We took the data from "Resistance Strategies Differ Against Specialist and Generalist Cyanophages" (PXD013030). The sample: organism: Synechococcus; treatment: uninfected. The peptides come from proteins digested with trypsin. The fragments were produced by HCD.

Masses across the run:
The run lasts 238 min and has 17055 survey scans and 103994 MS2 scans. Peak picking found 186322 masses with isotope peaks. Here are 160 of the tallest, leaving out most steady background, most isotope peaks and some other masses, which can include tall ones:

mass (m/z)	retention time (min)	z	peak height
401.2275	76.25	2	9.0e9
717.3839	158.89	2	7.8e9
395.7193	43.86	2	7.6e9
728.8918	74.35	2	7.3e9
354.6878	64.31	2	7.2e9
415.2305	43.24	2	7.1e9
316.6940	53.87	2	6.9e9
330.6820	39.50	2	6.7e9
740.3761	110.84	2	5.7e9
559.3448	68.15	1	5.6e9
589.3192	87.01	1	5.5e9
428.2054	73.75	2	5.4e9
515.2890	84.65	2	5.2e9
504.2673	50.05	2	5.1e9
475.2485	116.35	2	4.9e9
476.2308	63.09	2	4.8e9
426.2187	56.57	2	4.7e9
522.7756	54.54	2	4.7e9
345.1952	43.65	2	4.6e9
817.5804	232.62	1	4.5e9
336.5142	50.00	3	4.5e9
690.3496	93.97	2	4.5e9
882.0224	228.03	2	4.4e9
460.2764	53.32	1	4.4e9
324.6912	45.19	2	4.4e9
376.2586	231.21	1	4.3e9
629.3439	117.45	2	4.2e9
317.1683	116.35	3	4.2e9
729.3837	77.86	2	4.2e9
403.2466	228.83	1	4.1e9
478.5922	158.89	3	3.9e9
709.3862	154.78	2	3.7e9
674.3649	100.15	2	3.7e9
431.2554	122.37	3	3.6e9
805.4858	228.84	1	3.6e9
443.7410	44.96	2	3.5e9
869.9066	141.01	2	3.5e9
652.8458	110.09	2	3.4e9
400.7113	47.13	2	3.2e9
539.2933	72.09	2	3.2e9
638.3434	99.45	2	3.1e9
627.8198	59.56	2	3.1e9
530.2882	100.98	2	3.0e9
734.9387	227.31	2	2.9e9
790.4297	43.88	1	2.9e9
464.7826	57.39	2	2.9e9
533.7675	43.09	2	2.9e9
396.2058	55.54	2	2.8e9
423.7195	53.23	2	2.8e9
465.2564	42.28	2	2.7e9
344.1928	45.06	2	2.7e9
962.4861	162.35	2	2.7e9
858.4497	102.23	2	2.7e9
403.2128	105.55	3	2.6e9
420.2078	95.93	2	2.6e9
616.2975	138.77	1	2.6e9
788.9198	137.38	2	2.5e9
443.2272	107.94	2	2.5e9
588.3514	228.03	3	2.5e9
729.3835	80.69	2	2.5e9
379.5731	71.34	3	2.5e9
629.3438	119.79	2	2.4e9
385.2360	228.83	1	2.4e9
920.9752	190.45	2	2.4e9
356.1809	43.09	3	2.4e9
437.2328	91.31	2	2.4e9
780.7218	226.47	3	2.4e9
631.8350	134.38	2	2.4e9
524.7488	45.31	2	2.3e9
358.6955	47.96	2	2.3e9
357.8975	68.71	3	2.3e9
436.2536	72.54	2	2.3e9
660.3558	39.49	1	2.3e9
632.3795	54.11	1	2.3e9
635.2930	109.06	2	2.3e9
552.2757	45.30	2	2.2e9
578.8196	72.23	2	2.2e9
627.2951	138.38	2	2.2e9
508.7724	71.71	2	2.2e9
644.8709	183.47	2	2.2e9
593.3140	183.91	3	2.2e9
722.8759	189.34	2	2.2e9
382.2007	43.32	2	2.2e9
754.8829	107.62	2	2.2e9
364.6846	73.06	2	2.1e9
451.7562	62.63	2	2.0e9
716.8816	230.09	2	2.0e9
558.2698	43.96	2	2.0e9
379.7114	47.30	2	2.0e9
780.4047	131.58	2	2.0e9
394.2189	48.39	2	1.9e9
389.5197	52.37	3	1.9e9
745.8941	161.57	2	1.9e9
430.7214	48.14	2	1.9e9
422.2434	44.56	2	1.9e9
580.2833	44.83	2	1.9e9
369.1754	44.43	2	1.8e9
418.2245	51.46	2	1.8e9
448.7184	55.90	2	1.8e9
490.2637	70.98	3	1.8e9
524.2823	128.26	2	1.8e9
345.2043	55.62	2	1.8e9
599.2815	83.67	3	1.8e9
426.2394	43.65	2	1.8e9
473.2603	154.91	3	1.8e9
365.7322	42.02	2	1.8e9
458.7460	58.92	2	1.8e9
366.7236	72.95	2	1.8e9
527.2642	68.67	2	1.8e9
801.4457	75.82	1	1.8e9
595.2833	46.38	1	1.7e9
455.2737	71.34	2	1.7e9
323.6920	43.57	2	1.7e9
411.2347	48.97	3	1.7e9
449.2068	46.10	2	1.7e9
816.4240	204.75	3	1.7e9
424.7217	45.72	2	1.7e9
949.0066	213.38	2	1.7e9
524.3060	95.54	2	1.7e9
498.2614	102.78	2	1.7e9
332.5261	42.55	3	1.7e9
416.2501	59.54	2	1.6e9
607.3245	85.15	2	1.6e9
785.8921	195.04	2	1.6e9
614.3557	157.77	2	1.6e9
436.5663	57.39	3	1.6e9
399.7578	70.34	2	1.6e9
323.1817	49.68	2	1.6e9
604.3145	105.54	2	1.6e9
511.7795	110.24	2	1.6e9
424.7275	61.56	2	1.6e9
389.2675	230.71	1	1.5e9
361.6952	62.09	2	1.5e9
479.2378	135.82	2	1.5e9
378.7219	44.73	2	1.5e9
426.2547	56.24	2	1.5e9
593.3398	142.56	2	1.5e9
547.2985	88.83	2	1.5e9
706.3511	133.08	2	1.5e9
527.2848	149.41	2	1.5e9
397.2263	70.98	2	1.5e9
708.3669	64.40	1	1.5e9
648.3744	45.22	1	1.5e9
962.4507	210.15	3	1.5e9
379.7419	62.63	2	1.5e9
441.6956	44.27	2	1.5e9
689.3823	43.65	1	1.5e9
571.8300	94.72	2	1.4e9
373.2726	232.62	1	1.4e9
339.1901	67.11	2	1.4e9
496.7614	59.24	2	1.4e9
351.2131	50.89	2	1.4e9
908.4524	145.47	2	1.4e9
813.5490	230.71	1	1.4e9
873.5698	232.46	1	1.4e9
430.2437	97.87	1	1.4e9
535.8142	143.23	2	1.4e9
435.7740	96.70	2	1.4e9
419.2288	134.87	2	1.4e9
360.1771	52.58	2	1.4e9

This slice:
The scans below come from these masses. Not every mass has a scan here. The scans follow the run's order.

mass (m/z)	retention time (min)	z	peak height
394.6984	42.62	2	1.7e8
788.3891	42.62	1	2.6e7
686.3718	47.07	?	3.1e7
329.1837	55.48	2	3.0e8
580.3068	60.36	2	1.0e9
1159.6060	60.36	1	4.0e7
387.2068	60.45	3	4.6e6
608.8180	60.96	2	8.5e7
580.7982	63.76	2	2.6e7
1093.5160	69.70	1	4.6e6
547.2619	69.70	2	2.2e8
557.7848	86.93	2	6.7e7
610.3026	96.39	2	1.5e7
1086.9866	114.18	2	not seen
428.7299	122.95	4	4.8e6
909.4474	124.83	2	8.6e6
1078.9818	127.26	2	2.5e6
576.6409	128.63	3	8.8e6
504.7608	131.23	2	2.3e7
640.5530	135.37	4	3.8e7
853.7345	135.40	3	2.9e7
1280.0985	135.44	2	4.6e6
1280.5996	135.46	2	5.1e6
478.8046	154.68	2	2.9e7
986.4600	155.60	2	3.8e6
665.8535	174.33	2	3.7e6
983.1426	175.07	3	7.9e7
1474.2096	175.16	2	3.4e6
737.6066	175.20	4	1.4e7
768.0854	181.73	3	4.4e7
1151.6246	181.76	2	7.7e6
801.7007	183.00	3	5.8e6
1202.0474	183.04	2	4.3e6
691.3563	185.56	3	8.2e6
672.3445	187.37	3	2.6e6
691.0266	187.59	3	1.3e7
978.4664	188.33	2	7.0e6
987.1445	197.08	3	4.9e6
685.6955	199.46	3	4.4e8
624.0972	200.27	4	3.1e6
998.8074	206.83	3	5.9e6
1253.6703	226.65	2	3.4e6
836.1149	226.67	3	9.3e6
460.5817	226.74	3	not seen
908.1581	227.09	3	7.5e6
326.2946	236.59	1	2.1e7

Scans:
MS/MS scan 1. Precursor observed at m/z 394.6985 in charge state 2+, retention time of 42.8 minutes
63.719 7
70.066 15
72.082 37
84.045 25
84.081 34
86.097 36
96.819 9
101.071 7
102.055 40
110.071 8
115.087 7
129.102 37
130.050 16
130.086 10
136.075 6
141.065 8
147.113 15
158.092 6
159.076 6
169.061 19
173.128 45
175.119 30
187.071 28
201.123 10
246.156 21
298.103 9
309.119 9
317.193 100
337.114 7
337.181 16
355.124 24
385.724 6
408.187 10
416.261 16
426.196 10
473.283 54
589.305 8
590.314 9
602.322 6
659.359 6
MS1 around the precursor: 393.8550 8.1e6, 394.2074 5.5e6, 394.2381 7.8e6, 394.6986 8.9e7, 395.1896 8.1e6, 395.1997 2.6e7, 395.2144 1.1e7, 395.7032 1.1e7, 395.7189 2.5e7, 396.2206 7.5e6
What each peak is: 317.193: y3 | 473.283: y5 | 102.055: a1 | 72.082: imm V | 175.119: y1 | 187.071: b2 | 84.045: imm E-H2O | 355.124: b4-H2O | 246.156: y2 | 169.061: b2-H2O | 416.261: y4 | 298.103: b3-H2O | 158.092: y1-NH3 | 602.322: y6 | 159.076: a2
Peptide: EGEGVAAR (confident)

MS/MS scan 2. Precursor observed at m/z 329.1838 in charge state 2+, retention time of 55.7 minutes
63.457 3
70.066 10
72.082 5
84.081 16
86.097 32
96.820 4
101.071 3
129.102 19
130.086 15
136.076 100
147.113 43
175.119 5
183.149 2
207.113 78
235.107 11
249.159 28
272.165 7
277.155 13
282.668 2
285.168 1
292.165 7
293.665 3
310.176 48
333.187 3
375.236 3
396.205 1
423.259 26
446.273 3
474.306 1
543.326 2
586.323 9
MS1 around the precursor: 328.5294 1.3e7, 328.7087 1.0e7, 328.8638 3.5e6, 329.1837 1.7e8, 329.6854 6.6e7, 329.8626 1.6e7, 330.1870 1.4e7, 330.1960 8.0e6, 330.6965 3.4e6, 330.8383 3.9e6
What each peak is: nothing assigned
Peptide: no peptide assigned

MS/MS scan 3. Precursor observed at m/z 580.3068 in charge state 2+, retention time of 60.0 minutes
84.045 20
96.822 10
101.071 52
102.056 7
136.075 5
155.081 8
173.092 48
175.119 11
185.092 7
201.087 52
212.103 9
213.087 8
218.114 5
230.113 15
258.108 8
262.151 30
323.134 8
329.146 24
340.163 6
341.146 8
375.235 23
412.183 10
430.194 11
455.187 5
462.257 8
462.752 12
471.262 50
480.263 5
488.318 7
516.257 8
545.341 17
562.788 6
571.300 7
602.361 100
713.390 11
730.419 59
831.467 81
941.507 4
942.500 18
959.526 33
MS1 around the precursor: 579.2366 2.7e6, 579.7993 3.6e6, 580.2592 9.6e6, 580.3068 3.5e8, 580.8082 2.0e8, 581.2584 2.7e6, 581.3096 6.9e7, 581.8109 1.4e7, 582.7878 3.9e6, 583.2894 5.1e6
What each peak is: 602.361: y6 | 831.467: y8 | 730.419: y7 | 201.087: b2 | 101.071: imm Q | 471.262: y9-H2O++ | 173.092: a2 | 959.526: y9 | 262.151: y2 | 329.146: b3 | 375.235: y3 | 84.045: imm E-H2O | 942.500: y9-NH3 | 545.341: y5 | 230.113: internal-QT | 175.119: y1 | 713.390: y7-NH3 | 430.194: b4 | 412.183: b4-H2O | 212.103: internal-QT-H2O | 258.108: internal-EQ | 102.056: imm E | 488.318: y4 | 571.300: precursor-H2O++ | 480.263: y9++ | 941.507: y9-H2O
Peptide: AEQTQGGLISR (confident)

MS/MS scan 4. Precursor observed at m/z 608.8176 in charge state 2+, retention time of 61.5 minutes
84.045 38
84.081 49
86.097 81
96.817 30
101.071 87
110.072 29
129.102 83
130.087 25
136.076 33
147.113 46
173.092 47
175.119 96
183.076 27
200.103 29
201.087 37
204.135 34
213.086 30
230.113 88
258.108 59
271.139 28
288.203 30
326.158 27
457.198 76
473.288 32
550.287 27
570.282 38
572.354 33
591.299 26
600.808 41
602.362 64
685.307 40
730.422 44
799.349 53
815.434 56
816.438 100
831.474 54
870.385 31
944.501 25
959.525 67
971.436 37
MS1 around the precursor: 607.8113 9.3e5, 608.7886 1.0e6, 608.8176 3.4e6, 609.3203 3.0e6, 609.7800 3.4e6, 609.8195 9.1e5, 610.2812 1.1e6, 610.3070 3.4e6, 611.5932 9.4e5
Against scan 3, the neutral mass is about 57.02 Da heavier. Recurring here: scan 3's y1, y6, y7, y8 and y9. Shifted by that mass: scan 3's b2 to 258.108.
What each peak is: 175.119: y1 | 230.113: a2 | 101.071: a1 | 86.097: imm L/I | 959.525: y9 | 602.362: y6 | 258.108: b2 | 831.474: y8 | 730.422: y7 | 84.045: imm E-H2O
Peptide: (cam)-AEQTQGGLISR (tentative); alternatively AE(cam)QTQGGLISR (doubtful)
Too few site-determining ions to place the modification firmly.

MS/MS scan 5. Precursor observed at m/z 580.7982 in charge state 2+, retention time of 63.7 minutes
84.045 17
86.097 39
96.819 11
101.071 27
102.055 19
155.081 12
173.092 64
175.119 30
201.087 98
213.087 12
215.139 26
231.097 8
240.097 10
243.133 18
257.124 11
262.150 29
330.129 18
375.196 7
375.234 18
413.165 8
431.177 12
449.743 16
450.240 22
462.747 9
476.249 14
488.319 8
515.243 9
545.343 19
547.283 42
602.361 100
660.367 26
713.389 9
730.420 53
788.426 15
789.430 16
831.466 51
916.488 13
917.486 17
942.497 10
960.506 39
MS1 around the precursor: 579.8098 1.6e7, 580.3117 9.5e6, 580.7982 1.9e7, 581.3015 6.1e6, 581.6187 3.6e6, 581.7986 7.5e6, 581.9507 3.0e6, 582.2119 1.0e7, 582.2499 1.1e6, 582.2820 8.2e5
Against scan 3, this peptide measures about 0.98 Da heavier. The peaks in common include scan 3's y1, y2, y3, y4, y5, y6, y7 and y8. Shifted by that mass: that scan's b3 to 330.129, b4 to 431.177, y9 to 960.506.
What each peak is: 602.361: y6 | 201.087: b2 | 173.092: a2 | 730.420: y7 | 831.466: y8 | 960.506: y9 | 86.097: imm L/I | 175.119: y1 | 262.150: y2 | 101.071: imm Q | 545.343: y5 | 102.055: imm E | 330.129: b3 | 375.234: y3 | 84.045: imm E-H2O | 213.087: internal-Q(deam)T-H2O | 431.177: b4 | 942.497: y9-H2O | 713.389: y7-NH3 | 231.097: internal-Q(deam)T | 413.165: b4-H2O | 488.319: y4
Peptide: AEQ(deam)TQGGLISR (confident)

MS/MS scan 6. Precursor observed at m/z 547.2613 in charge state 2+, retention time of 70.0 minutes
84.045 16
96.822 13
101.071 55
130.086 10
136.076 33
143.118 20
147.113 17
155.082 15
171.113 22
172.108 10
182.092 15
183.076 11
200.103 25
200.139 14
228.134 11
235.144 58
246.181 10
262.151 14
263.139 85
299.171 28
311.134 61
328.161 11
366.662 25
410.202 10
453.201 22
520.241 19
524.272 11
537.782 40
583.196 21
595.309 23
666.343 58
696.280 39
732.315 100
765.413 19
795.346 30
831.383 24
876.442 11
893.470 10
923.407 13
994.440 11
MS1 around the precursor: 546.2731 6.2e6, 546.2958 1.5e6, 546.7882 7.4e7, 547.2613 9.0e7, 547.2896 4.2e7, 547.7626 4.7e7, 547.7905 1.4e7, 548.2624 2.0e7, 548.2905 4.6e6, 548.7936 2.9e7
What each peak is: 732.315: y6 | 263.139: b2 | 235.144: a2 | 136.076: imm Y | 366.662: y6++ | 831.383: y7 | 520.241: y4 | 84.045: imm E-H2O | 262.151: y2 | 994.440: y8
Peptide: VYVPDEESR (confident)
Looks chimeric with: QAQVAADYVK [z=2] - 147.113: y1 | 200.103: b2 | 246.181: y2 | 328.161: b3 | 524.272: y4 | 595.309: y5 | 666.343: y6 | 765.413: y7 | 893.470: y8

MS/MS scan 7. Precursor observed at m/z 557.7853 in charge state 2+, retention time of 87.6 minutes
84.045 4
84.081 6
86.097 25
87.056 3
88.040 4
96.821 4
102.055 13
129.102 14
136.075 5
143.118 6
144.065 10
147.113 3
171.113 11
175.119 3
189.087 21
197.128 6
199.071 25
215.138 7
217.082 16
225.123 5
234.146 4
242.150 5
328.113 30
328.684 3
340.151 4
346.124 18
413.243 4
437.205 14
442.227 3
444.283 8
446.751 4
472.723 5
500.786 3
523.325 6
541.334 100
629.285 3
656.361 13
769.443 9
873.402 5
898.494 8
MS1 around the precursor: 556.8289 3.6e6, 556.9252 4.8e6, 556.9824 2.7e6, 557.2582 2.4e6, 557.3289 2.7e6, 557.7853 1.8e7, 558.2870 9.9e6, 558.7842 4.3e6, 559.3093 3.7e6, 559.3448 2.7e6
What each peak is: 541.334: y5 | 328.113: b3-H2O | 86.097: imm L/I | 199.071: b2-H2O | 189.087: a2 | 346.124: b3 | 217.082: b2 | 129.102: y1-H2O | 102.055: imm E | 656.361: y6 | 769.443: y7 | 898.494: y8 | 444.283: y4 | 523.325: y5-H2O | 84.081: imm K-NH3 | 234.146: y2 | 84.045: imm E-H2O | 88.040: a1 | 147.113: y1 | 328.684: y6++
Peptide: DTEIDPPLSK (confident)

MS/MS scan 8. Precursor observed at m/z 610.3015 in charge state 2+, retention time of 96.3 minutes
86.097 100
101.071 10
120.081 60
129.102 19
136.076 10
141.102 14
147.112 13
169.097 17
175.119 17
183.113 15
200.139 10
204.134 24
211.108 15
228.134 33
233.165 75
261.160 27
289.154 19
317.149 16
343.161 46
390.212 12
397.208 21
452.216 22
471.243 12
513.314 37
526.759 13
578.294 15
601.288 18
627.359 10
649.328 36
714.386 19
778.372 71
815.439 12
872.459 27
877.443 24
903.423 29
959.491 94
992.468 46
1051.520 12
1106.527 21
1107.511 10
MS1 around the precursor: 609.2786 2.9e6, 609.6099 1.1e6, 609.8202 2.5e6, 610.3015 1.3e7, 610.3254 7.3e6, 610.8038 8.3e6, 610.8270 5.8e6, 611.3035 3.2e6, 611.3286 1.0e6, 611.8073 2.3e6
What each peak is: 86.097: imm L/I | 778.372: y7 | 992.468: y9 | 343.161: b3 | 649.328: y6 | 228.134: b2 | 877.443: y8 | 129.102: y1-H2O | 578.294: y5 | 211.108: b2-NH3 | 147.112: y1 | 390.212: y3 | 200.139: a2
Peptide: LNDVEASTGWK (confident)
Looks chimeric with: LFSGTSNPGLAR [z=2] - 175.119: y1 | 261.160: b2 | 513.314: y5 | 627.359: y6 | 714.386: y7 | 815.439: y8 | 872.459: y9 | 959.491: y10

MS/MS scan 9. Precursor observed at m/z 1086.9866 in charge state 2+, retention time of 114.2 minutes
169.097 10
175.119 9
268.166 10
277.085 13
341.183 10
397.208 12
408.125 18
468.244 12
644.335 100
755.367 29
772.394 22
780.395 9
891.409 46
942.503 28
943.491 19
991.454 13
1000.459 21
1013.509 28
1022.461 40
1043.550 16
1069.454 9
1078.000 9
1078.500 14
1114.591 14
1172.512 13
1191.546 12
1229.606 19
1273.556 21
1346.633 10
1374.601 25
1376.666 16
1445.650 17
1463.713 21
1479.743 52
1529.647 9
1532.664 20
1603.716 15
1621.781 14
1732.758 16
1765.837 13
What each peak is: 644.335: y6 | 755.367: y7-NH3 | 942.503: y9 | 772.394: y7 | 1463.713: y14 | 1229.606: y12 | 408.125: b3 | 1043.550: y10 | 1376.666: y13 | 1114.591: y11 | 1621.781: y16 | 277.085: b2 | 1765.837: y18
Peptide: M(ox)EMGSGTSFDATGIQPSQNAK (fairly confident)

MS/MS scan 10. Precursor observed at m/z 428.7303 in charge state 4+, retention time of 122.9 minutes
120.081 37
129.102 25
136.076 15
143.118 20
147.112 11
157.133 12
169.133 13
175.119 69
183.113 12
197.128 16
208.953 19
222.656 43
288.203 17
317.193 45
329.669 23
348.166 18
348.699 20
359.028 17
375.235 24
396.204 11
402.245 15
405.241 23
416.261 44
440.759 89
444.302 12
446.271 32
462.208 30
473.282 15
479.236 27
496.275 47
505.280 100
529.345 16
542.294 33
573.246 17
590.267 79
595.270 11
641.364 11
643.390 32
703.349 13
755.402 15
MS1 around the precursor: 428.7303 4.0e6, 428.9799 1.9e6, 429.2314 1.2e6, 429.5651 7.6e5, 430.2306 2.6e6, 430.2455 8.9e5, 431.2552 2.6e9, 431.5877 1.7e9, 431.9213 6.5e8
What each peak is: 505.280: y8++ | 440.759: y7++ | 590.267: b5 | 175.119: y1 | 496.275: y8-H2O++ | 222.656: y3++ | 462.208: b4 | 479.236: internal-VHNQ | 405.241: y6++ | 348.699: y5++ | 348.166: b3 | 573.246: b5-NH3 | 703.349: b6 | 183.113: a2 | 444.302: y3
Peptide: (pyro)-QVHNQLEALHDLRR (confident)

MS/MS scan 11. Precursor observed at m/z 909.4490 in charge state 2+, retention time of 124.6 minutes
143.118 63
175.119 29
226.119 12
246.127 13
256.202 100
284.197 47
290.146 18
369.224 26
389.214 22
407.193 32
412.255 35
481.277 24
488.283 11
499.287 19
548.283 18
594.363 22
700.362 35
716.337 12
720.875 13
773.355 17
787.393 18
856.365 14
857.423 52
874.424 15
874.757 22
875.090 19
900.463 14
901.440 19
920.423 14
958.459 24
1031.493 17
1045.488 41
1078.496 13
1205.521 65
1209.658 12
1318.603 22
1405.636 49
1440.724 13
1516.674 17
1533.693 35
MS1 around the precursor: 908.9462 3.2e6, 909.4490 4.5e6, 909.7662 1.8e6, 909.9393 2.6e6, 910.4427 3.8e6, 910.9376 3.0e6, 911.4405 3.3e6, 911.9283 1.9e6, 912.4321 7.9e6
What each peak is: 175.119: y1 | 369.224: y3 | 1031.493: y9 | 900.463: y8
Peptide: AIESGQQAMTAEVMPPR as its M+2 isotope (tentative)

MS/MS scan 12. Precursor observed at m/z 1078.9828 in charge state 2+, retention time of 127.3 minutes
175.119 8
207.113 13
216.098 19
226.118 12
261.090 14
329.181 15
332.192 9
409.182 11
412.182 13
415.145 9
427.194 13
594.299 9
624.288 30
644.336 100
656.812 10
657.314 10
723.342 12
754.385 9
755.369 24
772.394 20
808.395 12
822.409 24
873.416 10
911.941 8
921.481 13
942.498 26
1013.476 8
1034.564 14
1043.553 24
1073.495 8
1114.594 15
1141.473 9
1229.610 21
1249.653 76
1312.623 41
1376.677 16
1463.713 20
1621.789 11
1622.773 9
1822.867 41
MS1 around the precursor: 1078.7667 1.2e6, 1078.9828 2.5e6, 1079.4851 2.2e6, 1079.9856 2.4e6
Relative to scan 9, the neutral mass is about 16.01 Da lighter. Recurring here: that scan's y7, y9, y10, y11, y12, y13, y14 and y16.
What each peak is: 644.336: y6 | 942.498: y9 | 755.369: y7-NH3 | 1043.553: y10 | 1229.610: y12 | 772.394: y7 | 1463.713: y14 | 216.098: internal-SQ | 1376.677: y13 | 1114.594: y11 | 261.090: b2 | 427.194: internal-PSQN | 226.118: internal-QP | 1621.789: y16 | 754.385: y7-H2O | 332.192: y3 | 1013.476: y20++
Peptide: MEMGSGTSFDATGIQPSQNAK (confident)

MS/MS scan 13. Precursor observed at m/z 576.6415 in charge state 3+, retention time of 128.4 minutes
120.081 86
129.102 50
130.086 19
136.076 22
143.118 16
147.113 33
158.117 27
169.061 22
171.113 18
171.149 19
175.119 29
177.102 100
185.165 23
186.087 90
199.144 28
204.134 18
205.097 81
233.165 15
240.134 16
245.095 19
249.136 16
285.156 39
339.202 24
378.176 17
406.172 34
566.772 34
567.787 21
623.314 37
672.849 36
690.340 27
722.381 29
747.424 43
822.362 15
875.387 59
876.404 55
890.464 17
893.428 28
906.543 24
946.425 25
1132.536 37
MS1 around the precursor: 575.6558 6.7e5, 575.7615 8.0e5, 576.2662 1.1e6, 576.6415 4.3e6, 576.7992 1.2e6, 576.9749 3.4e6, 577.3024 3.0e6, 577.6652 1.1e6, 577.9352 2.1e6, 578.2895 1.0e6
What each peak is: 186.087: b2 | 129.102: y1-H2O | 285.156: b3 | 1132.536: y11 | 623.314: y12++ | 672.849: y13++ | 566.772: y11++ | 147.113: y1 | 722.381: y14++ | 690.340: y7 | 169.061: b2-NH3 | 130.086: y1-NH3 | 204.134: y2
Peptide: ANVVVIGAQWGDEGKGK (confident)

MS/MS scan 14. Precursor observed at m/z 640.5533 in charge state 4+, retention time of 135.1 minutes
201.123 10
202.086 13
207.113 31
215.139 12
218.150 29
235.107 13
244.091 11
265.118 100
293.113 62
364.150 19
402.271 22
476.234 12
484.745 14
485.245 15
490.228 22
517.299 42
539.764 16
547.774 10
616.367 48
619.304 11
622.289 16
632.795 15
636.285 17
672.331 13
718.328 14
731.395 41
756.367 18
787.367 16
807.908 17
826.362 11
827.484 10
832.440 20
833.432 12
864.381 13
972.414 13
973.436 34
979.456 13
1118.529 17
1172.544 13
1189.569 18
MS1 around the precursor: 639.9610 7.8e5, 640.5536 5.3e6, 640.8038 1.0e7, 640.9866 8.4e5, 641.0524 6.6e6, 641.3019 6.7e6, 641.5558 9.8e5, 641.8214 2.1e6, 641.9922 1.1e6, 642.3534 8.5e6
What each peak is: 265.118: a2 | 293.113: b2 | 616.367: y6 | 517.299: y5 | 731.395: y7 | 207.113: internal-AY-CO | 218.150: y2 | 402.271: y4 | 832.440: y8 | 364.150: b3 | 756.367: y21+++ | 1189.569: y12 | 636.285: b10++ | 1118.529: y11 | 972.414: b17++ | 1172.544: y12-NH3 | 235.107: internal-AY | 864.381: b15++ | 244.091: internal-ADG | 201.123: y2-NH3
Peptide: YEAYGWHVQHVADGNTDVDAIAK (confident)

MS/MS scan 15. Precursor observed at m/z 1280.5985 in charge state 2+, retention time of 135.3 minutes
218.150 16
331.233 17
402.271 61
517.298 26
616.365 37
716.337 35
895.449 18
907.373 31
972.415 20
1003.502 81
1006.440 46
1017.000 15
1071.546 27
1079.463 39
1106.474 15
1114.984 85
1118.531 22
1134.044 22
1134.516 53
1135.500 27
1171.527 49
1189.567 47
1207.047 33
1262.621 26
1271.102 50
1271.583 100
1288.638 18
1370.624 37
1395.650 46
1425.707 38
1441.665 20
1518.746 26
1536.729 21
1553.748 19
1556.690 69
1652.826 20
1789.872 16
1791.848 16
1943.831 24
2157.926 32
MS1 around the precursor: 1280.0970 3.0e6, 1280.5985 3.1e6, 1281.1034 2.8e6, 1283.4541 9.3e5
What each peak is: 1114.984: b20++ | 1003.502: y10 | 1556.690: b13 | 402.271: y4 | 1271.102: precursor-H2O++ | 1171.527: b21++ | 1189.567: y12 | 1006.440: b8 | 1079.463: b19++ | 1425.707: y14 | 1370.624: b11 | 616.365: y6 | 1207.047: b22++ | 2157.926: b19 | 907.373: b7 | 517.298: y5 | 1943.831: b17 | 1118.531: y11 | 1134.044: y21++ | 1536.729: y15-NH3 | 1652.826: y16 | 972.415: b17++ | 1441.665: b12 | 1553.748: y15 | 895.449: y17++ | 1288.638: y13 | 331.233: y3 | 218.150: y2 | 1789.872: y17 | 1106.474: b20-NH3++ | 1017.000: y19++
Peptide: YEAYGWHVQHVADGNTDVDAIAK as its M+1 isotope (confident)

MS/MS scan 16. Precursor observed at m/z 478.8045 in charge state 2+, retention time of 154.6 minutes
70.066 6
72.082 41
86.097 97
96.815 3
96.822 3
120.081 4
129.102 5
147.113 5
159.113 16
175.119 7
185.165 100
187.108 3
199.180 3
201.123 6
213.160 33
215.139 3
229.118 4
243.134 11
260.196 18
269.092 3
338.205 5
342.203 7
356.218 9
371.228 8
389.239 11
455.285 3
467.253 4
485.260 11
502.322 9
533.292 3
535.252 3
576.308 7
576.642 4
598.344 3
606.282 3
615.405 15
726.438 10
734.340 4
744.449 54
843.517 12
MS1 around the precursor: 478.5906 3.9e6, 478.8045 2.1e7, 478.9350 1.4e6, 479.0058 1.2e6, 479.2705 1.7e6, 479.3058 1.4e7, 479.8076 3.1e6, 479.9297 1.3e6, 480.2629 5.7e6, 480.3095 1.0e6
What each peak is: 185.165: a2 | 86.097: imm L/I | 744.449: y6 | 72.082: imm V | 213.160: b2 | 260.196: y2 | 615.405: y5 | 843.517: y7 | 485.260: internal-ELIE | 243.134: internal-EL | 389.239: y3 | 726.438: y6-H2O | 502.322: y4 | 356.218: internal-ELI | 371.228: y3-H2O | 342.203: b3 | 201.123: internal-VE-CO | 147.113: y1 | 129.102: y1-H2O | 338.205: internal-ELI-H2O | 229.118: internal-VE | 455.285: b4 | 215.139: internal-EL-CO
Peptide: LVELIELK (confident)

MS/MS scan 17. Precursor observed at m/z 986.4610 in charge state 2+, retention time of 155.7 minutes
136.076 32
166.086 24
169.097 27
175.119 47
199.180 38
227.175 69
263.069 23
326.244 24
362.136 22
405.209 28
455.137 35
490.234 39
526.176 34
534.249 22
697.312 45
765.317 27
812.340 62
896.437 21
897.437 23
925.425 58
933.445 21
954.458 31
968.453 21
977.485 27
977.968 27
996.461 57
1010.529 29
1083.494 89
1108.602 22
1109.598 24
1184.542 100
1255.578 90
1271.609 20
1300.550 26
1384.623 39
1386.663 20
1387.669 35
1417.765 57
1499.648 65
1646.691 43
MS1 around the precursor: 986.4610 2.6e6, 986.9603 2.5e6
What each peak is: 1184.542: y10 | 1255.578: y11 | 1083.494: y9 | 227.175: b2 | 1499.648: y13 | 812.340: y6 | 925.425: y7 | 996.461: y8 | 175.119: y1 | 697.312: y5 | 1646.691: y14 | 1384.623: y12 | 199.180: a2 | 136.076: imm Y | 954.458: precursor-CH4SO++ | 405.209: y3 | 326.244: b3 | 263.069: internal-M(ox)D | 534.249: y4 | 362.136: internal-VM(ox)D
Peptide: LLVM(ox)DEATSALDYETER (confident)

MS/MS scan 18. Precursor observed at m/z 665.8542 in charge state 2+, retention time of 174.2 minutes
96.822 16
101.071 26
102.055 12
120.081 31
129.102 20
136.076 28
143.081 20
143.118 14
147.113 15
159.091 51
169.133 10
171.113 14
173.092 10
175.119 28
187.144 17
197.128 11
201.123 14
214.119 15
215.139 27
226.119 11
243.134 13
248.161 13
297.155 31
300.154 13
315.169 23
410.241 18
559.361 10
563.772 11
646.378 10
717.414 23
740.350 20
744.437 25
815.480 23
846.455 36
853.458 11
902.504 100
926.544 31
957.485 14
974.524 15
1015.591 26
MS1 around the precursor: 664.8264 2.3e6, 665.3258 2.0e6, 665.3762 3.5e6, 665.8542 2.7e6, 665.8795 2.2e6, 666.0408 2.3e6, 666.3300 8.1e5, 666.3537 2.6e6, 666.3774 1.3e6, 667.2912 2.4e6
What each peak is: 159.091: imm W | 846.455: y8 | 101.071: imm Q | 717.414: y7 | 129.102: y1-H2O | 974.524: y9 | 147.113: y1 | 957.485: y9-NH3 | 143.118: a2 | 171.113: b2 | 248.161: y2 | 300.154: internal-ADL | 102.055: imm E | 646.378: y6
Peptide: LGWQEAADLVTK (confident)

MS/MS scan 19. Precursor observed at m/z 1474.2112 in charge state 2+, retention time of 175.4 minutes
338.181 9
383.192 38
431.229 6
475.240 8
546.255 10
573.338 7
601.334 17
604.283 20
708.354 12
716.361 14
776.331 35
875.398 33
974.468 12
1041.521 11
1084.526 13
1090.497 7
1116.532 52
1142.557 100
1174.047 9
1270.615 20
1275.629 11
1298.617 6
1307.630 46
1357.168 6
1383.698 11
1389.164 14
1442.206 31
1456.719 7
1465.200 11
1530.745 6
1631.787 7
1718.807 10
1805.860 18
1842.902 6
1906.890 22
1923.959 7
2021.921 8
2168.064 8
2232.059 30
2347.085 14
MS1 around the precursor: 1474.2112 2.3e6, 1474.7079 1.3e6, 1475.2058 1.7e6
What each peak is: 1142.557: y10 | 1116.532: y20++ | 1307.630: y24++ | 383.192: internal-PAVD | 776.331: y6 | 875.398: y7 | 1442.206: precursor-CH4SO++ | 2232.059: y20 | 1906.890: y17 | 604.283: y4 | 1270.615: y11 | 1805.860: b17 | 601.334: b6 | 2347.085: y21 | 1389.164: y25++ | 716.361: b7 | 1084.526: y20-CH4SO++ | 974.468: y8 | 1041.521: b10 | 1383.698: y12 | 1275.629: y24-CH4SO++ | 1465.200: precursor-H2O++ | 1718.807: y15 | 1174.047: y21++ | 338.181: y2 | 2168.064: y20-CH4SO | 475.240: y3 | 2021.921: y18 | 1631.787: y14 | 573.338: a6 | 1530.745: y13 | 1842.902: y17-CH4SO | 1298.617: b13-H2O | 431.229: b4
Peptide: GIYPAVDPLDSTSTM(ox)LQPAVVGDEHYR (confident)

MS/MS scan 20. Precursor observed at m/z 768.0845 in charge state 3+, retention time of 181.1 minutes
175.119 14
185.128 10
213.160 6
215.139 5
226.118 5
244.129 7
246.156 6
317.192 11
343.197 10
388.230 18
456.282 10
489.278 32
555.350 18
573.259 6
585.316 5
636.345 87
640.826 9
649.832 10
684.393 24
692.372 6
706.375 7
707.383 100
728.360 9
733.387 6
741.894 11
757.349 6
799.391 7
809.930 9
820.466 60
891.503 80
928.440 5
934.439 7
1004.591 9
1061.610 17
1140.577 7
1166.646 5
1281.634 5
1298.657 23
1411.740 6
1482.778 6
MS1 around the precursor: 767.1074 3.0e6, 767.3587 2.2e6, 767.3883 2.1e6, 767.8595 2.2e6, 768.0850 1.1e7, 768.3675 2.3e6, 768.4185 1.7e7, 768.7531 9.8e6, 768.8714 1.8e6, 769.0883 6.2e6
What each peak is: 707.383: y7 | 636.345: y6 | 891.503: y9 | 820.466: y8 | 489.278: y5 | 684.393: b6 | 1298.657: b13 | 388.230: y4 | 555.350: b5 | 1061.610: y11 | 175.119: y1 | 317.192: y3 | 741.894: b15++ | 456.282: b4 | 343.197: b3 | 185.128: internal-IA | 649.832: b13++ | 640.826: b13-H2O++ | 1004.591: y10 | 809.930: y17++ | 244.129: b2 | 706.375: b14++ | 213.160: internal-VI | 1482.778: b15 | 246.156: y2 | 1411.740: b14 | 1281.634: b13-NH3 | 226.118: b2-H2O
Peptide: DKVIVEPTSGNTGIALAFTAAAR (confident)

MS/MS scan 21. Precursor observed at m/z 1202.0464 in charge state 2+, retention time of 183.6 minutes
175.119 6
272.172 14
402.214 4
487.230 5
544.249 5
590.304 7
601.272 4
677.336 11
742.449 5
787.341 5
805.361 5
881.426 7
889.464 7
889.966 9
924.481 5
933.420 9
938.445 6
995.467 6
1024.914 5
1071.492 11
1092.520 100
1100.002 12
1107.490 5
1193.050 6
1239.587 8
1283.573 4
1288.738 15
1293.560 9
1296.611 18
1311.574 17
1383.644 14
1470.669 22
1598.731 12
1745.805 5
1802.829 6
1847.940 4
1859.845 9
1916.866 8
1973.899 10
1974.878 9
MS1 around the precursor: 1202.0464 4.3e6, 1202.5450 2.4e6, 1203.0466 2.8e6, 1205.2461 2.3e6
What each peak is: 1092.520: y12 | 1470.669: y16 | 1296.611: y14 | 1311.574: b15 | 1383.644: y15 | 272.172: y2 | 1100.002: y25++ | 1598.731: y17 | 1071.492: y24++ | 677.336: y7 | 1973.899: y22 | 1859.845: y20 | 1293.560: b15-H2O | 933.420: b11 | 1916.866: y21 | 1239.587: y13 | 881.426: y9 | 590.304: y6 | 995.467: y11 | 175.119: y1 | 1802.829: y19 | 938.445: y10 | 1193.050: precursor-H2O++ | 805.361: b10 | 1107.490: b13 | 1745.805: y18 | 544.249: b7 | 487.230: b6 | 601.272: b8 | 402.214: y3-NH3 | 1283.573: a15
Peptide: FGGPAGGGGFQSSGFPGGGFSGGGFPR (confident)

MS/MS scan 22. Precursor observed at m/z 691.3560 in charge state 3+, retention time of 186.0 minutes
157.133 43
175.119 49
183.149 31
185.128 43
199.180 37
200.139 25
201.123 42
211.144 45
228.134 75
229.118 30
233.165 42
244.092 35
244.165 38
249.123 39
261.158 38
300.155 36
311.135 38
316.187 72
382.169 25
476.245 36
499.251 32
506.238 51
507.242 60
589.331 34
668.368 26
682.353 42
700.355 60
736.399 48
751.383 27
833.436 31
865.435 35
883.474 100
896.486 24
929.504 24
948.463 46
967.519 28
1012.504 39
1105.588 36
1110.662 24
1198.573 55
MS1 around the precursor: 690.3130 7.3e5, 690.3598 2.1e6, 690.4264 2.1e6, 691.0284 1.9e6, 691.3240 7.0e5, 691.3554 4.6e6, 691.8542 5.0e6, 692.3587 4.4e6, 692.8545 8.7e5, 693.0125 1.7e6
What each peak is: 948.463: y9 | 261.158: y2 | 244.092: b2 | 499.251: b5 | 833.436: y8 | 896.486: b9
Peptide: (cam)-GEIAAINGLDLDGSDLSLNK (doubtful); alternatively GE(cam)IAAINGLDLDGSDLSLNK (doubtful)
Too few site-determining ions to place the modification firmly.

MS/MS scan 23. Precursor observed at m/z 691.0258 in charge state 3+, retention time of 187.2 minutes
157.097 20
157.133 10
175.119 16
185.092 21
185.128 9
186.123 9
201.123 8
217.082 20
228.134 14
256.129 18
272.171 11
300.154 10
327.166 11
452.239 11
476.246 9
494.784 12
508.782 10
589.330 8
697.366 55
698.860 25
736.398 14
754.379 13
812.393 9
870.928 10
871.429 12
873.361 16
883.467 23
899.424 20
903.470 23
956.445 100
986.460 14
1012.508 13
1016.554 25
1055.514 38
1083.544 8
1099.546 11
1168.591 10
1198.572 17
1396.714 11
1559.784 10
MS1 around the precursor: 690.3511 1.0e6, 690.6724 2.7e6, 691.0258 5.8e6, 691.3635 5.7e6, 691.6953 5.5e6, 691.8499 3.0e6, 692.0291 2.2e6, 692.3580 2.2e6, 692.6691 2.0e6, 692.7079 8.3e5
What each peak is: 956.445: y8 | 697.366: y5 | 1055.514: y9 | 1016.554: b10 | 903.470: b9 | 185.092: b2 | 899.424: y7 | 157.097: a2 | 256.129: b3 | 175.119: y1 | 228.134: a3 | 452.239: b9++ | 327.166: b4 | 1559.784: y13 | 508.782: b10++ | 1168.591: y10 | 812.393: y6 | 186.123: internal-GK
Peptide: SPAAGKPFFLVGSDYVFP(ox)R (doubtful)

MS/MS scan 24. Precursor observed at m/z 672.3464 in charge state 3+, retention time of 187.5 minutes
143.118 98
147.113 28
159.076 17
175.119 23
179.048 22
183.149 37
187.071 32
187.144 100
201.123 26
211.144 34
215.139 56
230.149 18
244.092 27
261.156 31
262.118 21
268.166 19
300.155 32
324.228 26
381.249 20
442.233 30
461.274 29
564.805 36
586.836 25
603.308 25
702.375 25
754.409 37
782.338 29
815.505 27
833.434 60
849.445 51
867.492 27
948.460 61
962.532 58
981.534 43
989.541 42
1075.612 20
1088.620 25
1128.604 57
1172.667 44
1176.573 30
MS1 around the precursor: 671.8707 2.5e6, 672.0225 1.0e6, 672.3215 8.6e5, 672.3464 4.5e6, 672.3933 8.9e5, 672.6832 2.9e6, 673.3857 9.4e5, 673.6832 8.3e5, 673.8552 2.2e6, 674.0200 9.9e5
What each peak is: 948.460: y9 | 833.434: y8 | 849.445: y17-H2O++ | 187.071: b2 | 300.155: b3 | 261.156: y2 | 1176.573: y11 | 442.233: b5 | 461.274: y4 | 147.113: y1 | 159.076: a2
Peptide: GEIAAINGLDLDGSDLSLNK (fairly confident)

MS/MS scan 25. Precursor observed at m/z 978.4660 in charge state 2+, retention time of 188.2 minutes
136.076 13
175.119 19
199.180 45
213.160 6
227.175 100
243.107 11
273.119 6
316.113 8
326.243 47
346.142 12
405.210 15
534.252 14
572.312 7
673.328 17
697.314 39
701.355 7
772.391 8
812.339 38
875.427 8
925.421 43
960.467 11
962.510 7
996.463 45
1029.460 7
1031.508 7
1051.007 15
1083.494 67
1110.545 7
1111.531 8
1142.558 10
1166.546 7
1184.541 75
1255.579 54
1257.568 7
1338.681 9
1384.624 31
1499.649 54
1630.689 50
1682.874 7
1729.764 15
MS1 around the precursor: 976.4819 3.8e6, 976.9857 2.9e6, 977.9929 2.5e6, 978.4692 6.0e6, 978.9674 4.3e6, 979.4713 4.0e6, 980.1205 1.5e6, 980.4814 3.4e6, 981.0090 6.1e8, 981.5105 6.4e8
Relative to scan 17, this peptide measures about 15.99 Da lighter. Shared peaks include scan 17's y6, y7, y8, y9, y10, y11, y12 and y13. Moved by the same mass: scan 17's y14 to 1630.689.
What each peak is: 227.175: b2 | 1184.541: y10 | 1083.494: y9 | 1255.579: y11 | 1499.649: y13 | 1630.689: y14 | 326.243: b3 | 996.463: y8 | 199.180: a2 | 925.421: y7 | 697.314: y5 | 812.339: y6 | 1384.624: y12 | 175.119: y1 | 1729.764: y15 | 405.210: y3 | 534.252: y4 | 136.076: imm Y | 346.142: internal-VMD | 960.467: b9 | 772.391: b7 | 316.113: internal-DEA | 572.312: b5 | 701.355: b6 | 1031.508: b10 | 213.160: internal-LV
Peptide: LLVMDEATSALDYETER (confident)

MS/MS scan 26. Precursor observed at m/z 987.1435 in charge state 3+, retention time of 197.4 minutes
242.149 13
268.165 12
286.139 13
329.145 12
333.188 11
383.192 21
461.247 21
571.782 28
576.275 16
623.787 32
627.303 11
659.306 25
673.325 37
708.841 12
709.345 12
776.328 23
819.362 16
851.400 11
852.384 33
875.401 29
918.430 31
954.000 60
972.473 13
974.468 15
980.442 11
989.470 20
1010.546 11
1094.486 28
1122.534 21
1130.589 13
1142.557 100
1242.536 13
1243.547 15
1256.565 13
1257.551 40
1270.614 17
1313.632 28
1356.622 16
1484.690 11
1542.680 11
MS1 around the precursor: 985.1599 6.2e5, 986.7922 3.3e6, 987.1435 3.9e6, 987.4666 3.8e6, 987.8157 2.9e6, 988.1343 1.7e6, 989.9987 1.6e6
What each peak is: 1142.557: y10 | 875.401: y7 | 1313.632: y24++ | 571.782: y10++ | 776.328: y6 | 1122.534: y20++ | 383.192: internal-PAVD | 1270.614: y11 | 974.468: y8 | 286.139: internal-AVD | 268.165: internal-PAV | 627.303: y11-NH3++
Peptide: GIYPAVDPLDSTS(fo)TMLQPAVVGDEHYR (doubtful); alternatively GIYPAVDPLDS(fo)TSTMLQPAVVGDEHYR (doubtful); alternatively GIYPAVDPLDST(fo)STMLQPAVVGDEHYR (doubtful); alternatively GIYPAVDPLDSTST(fo)MLQPAVVGDEHYR (doubtful)
Too few site-determining ions to place the modification firmly.

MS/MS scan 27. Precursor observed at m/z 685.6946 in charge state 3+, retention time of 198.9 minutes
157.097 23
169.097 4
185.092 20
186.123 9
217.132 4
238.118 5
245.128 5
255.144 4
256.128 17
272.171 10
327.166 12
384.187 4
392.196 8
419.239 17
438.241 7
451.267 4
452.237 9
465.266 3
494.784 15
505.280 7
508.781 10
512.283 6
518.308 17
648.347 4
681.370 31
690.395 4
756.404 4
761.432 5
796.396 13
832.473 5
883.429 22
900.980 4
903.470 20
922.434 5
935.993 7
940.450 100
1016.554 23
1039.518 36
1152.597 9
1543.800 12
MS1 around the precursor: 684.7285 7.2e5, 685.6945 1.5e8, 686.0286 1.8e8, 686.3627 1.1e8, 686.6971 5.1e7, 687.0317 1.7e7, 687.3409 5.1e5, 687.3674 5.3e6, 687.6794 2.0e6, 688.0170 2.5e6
What each peak is: 940.450: y8 | 1039.518: y9 | 681.370: y5 | 157.097: a2 | 1016.554: b10 | 883.429: y7 | 185.092: b2 | 903.470: b9 | 419.239: y3 | 256.128: b3 | 518.308: y4 | 796.396: y6 | 1543.800: y13 | 327.166: b4 | 272.171: y2 | 508.781: b10++ | 452.237: b9++ | 1152.597: y10 | 186.123: internal-GK | 392.196: internal-PFF | 935.993: y17++ | 505.280: internal-PFFL | 512.283: b6 | 245.128: internal-PF | 922.434: y8-H2O | 238.118: b3-H2O | 255.144: y2-NH3 | 384.187: b5 | 217.132: internal-PF-CO | 756.404: b8 | 169.097: internal-PA
Peptide: SPAAGKPFFLVGSDYVFPR (confident)

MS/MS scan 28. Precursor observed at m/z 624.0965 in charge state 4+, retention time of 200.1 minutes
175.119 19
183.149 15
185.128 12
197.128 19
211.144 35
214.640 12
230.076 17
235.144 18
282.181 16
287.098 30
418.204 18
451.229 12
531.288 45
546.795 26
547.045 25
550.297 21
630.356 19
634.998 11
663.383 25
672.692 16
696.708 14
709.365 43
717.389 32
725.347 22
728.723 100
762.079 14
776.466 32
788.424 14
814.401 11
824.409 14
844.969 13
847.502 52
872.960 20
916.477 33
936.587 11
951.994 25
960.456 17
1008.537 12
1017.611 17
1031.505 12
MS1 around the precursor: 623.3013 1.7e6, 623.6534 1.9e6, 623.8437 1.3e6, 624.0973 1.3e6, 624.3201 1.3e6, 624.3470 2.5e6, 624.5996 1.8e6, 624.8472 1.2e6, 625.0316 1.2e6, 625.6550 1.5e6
What each peak is: 728.723: y21+++ | 709.365: y12++ | 211.144: b2 | 916.477: y17++ | 546.795: y21++++ | 951.994: y18++ | 547.045: y21++++ M+1 | 872.960: y16++ | 175.119: y1 | 672.692: y19+++ | 282.181: internal-PAL | 183.149: a2 | 214.640: y3++ | 1008.537: y19++ | 634.998: y18+++
Peptide: IPVPALASGAAKPGELMAYLDRPR (fairly confident)

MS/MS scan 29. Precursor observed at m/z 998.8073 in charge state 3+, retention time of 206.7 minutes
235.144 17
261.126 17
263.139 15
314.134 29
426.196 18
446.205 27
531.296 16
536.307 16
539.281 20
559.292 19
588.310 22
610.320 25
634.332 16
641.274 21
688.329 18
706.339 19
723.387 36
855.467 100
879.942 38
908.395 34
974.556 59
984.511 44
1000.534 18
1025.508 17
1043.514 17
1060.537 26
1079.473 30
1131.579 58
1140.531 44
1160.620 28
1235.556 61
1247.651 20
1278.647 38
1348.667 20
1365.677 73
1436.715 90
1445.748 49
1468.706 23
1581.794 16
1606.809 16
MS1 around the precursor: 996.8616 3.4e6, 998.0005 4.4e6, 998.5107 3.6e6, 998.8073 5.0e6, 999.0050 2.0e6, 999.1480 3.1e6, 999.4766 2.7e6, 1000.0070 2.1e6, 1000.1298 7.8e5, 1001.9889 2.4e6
What each peak is: 974.556: y8 | 1445.748: y13 | 879.942: y16++ | 723.387: y13++ | 908.395: b9 | 314.134: internal-PTD | 1160.620: y10 | 641.274: internal-PETPTD | 1247.651: y11 | 706.339: b7 | 688.329: b7-H2O | 235.144: a2 | 1043.514: y19++ | 536.307: y4 | 263.139: b2
Peptide: YVASADVSDPETPTDPTSGEPLEVLFEK as its M+1 isotope (fairly confident)

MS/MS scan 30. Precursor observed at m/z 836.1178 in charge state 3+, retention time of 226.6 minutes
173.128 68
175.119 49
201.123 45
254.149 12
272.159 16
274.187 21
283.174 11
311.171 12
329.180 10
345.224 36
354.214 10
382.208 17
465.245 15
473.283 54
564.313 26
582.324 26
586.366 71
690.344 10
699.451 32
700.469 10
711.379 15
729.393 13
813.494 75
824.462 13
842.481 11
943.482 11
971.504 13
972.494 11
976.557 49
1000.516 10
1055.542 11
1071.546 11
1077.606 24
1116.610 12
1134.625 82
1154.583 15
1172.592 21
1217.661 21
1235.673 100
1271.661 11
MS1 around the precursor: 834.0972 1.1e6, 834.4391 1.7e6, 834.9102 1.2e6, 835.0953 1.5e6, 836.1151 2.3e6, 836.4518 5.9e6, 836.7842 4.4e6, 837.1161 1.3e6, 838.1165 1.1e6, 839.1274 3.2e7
What each peak is: 1235.673: y11 | 1134.625: y10 | 813.494: y7 | 586.366: y5 | 173.128: a2 | 473.283: y4 | 175.119: y1 | 976.557: y8 | 201.123: b2 | 345.224: y3 | 699.451: y6 | 582.324: b7 | 564.313: b7-H2O | 1077.606: y9 | 1217.661: y11-H2O | 274.187: y2 | 1172.592: b12 | 272.159: b3 | 465.245: b6-H2O | 1154.583: b12-H2O | 711.379: b8-H2O | 729.393: b8 | 824.462: b9-H2O | 1116.610: y10-H2O | 311.171: b4-H2O | 254.149: b3-H2O | 1271.661: b13 | 842.481: b9 | 329.180: b4
Peptide: SIAGPGVFIESNVTGTYNLLQAVR (confident)

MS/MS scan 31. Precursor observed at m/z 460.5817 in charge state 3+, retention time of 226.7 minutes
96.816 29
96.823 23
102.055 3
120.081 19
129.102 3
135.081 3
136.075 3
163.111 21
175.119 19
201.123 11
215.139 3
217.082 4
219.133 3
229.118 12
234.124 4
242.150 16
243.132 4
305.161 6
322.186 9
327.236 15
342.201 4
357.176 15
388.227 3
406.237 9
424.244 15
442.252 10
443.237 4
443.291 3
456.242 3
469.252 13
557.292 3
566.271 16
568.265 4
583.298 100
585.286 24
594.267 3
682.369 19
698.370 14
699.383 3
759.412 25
What each peak is: 583.298: y4 | 585.286: b5 | 175.119: y1 | 120.081: imm F | 682.369: y5 | 566.271: y4-NH3 | 357.176: internal-LEN | 698.370: b6 | 469.252: y3 | 229.118: b2 | 201.123: a2 | 322.186: y2 | 305.161: y2-NH3 | 342.201: b3 | 243.132: internal-EL | 568.265: b5-NH3 | 456.242: internal-ENLV | 102.055: imm E | 215.139: internal-EL-CO | 557.292: a5
Peptide: VELENLVNFFR (confident)

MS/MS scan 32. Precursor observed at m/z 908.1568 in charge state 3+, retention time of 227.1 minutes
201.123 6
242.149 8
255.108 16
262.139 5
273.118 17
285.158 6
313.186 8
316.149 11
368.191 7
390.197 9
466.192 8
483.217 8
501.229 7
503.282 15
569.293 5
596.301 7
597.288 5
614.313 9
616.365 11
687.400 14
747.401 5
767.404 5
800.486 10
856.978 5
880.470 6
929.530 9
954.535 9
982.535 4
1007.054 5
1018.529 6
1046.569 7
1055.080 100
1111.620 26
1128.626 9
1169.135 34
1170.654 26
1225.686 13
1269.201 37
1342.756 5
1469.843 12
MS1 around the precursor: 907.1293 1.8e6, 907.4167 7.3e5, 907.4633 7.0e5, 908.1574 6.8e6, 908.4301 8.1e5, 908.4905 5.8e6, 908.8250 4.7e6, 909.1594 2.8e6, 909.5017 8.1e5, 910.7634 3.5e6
What each peak is: 1055.080: y19++ | 1269.201: y23++ | 1169.135: y21++ | 1111.620: y20++ | 273.118: b3 | 255.108: b3-H2O | 503.282: y4 | 687.400: y6 | 1225.686: y22++ | 316.149: internal-SLD | 616.365: y5 | 800.486: y7 | 1128.626: y10 | 390.197: y3 | 929.530: y8 | 614.313: b6 | 313.186: internal-LAQ | 242.149: internal-LQ | 483.217: b5-H2O | 368.191: b4-H2O | 501.229: b5 | 1046.569: y19-NH3++ | 596.301: b6-H2O | 1018.529: b19++ | 201.123: internal-SL | 1342.756: y12 | 262.139: y2 | 856.978: y15++ | 597.288: b6-NH3
Peptide: GQSLDLPALDRVDTLAQELALLQDK (confident)

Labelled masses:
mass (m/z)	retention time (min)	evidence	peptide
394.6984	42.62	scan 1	EGEGVAAR
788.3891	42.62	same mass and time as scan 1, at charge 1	EGEGVAAR
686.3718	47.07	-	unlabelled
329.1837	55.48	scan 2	unlabelled
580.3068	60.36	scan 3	AEQTQGGLISR
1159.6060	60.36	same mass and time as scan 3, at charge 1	AEQTQGGLISR
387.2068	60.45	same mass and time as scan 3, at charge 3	AEQTQGGLISR
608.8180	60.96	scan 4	(cam)-AEQTQGGLISR (uncertain)
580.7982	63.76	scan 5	AEQ(deam)TQGGLISR
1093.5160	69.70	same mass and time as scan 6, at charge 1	VYVPDEESR
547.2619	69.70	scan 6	VYVPDEESR
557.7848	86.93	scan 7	DTEIDPPLSK
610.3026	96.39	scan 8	LNDVEASTGWK
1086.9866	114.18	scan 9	M(ox)EMGSGTSFDATGIQPSQNAK
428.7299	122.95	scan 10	(pyro)-QVHNQLEALHDLRR
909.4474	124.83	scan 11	AIESGQQAMTAEVMPPR as its M+2 isotope (only a guess)
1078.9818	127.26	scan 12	MEMGSGTSFDATGIQPSQNAK
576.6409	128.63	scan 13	ANVVVIGAQWGDEGKGK
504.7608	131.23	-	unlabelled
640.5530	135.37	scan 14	YEAYGWHVQHVADGNTDVDAIAK
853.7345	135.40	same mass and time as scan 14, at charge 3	YEAYGWHVQHVADGNTDVDAIAK
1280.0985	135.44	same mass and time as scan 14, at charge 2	YEAYGWHVQHVADGNTDVDAIAK
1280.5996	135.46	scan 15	YEAYGWHVQHVADGNTDVDAIAK as its M+1 isotope
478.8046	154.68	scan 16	LVELIELK
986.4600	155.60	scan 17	LLVM(ox)DEATSALDYETER
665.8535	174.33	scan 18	LGWQEAADLVTK
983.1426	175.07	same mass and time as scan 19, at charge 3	GIYPAVDPLDSTSTM(ox)LQPAVVGDEHYR
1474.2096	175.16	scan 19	GIYPAVDPLDSTSTM(ox)LQPAVVGDEHYR
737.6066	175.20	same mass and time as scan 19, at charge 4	GIYPAVDPLDSTSTM(ox)LQPAVVGDEHYR
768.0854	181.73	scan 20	DKVIVEPTSGNTGIALAFTAAAR
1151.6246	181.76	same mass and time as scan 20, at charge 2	DKVIVEPTSGNTGIALAFTAAAR
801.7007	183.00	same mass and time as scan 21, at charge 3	FGGPAGGGGFQSSGFPGGGFSGGGFPR
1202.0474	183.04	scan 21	FGGPAGGGGFQSSGFPGGGFSGGGFPR
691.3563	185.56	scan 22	(cam)-GEIAAINGLDLDGSDLSLNK (only a guess)
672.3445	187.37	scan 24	GEIAAINGLDLDGSDLSLNK
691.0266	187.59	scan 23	SPAAGKPFFLVGSDYVFP(ox)R (only a guess)
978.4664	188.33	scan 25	LLVMDEATSALDYETER
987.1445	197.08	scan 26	GIYPAVDPLDSTS(fo)TMLQPAVVGDEHYR (only a guess)
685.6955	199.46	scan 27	SPAAGKPFFLVGSDYVFPR
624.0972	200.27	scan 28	IPVPALASGAAKPGELMAYLDRPR
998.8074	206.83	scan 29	YVASADVSDPETPTDPTSGEPLEVLFEK as its M+1 isotope
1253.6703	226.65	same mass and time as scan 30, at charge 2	SIAGPGVFIESNVTGTYNLLQAVR
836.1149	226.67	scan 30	SIAGPGVFIESNVTGTYNLLQAVR
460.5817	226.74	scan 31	VELENLVNFFR
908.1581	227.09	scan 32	GQSLDLPALDRVDTLAQELALLQDK
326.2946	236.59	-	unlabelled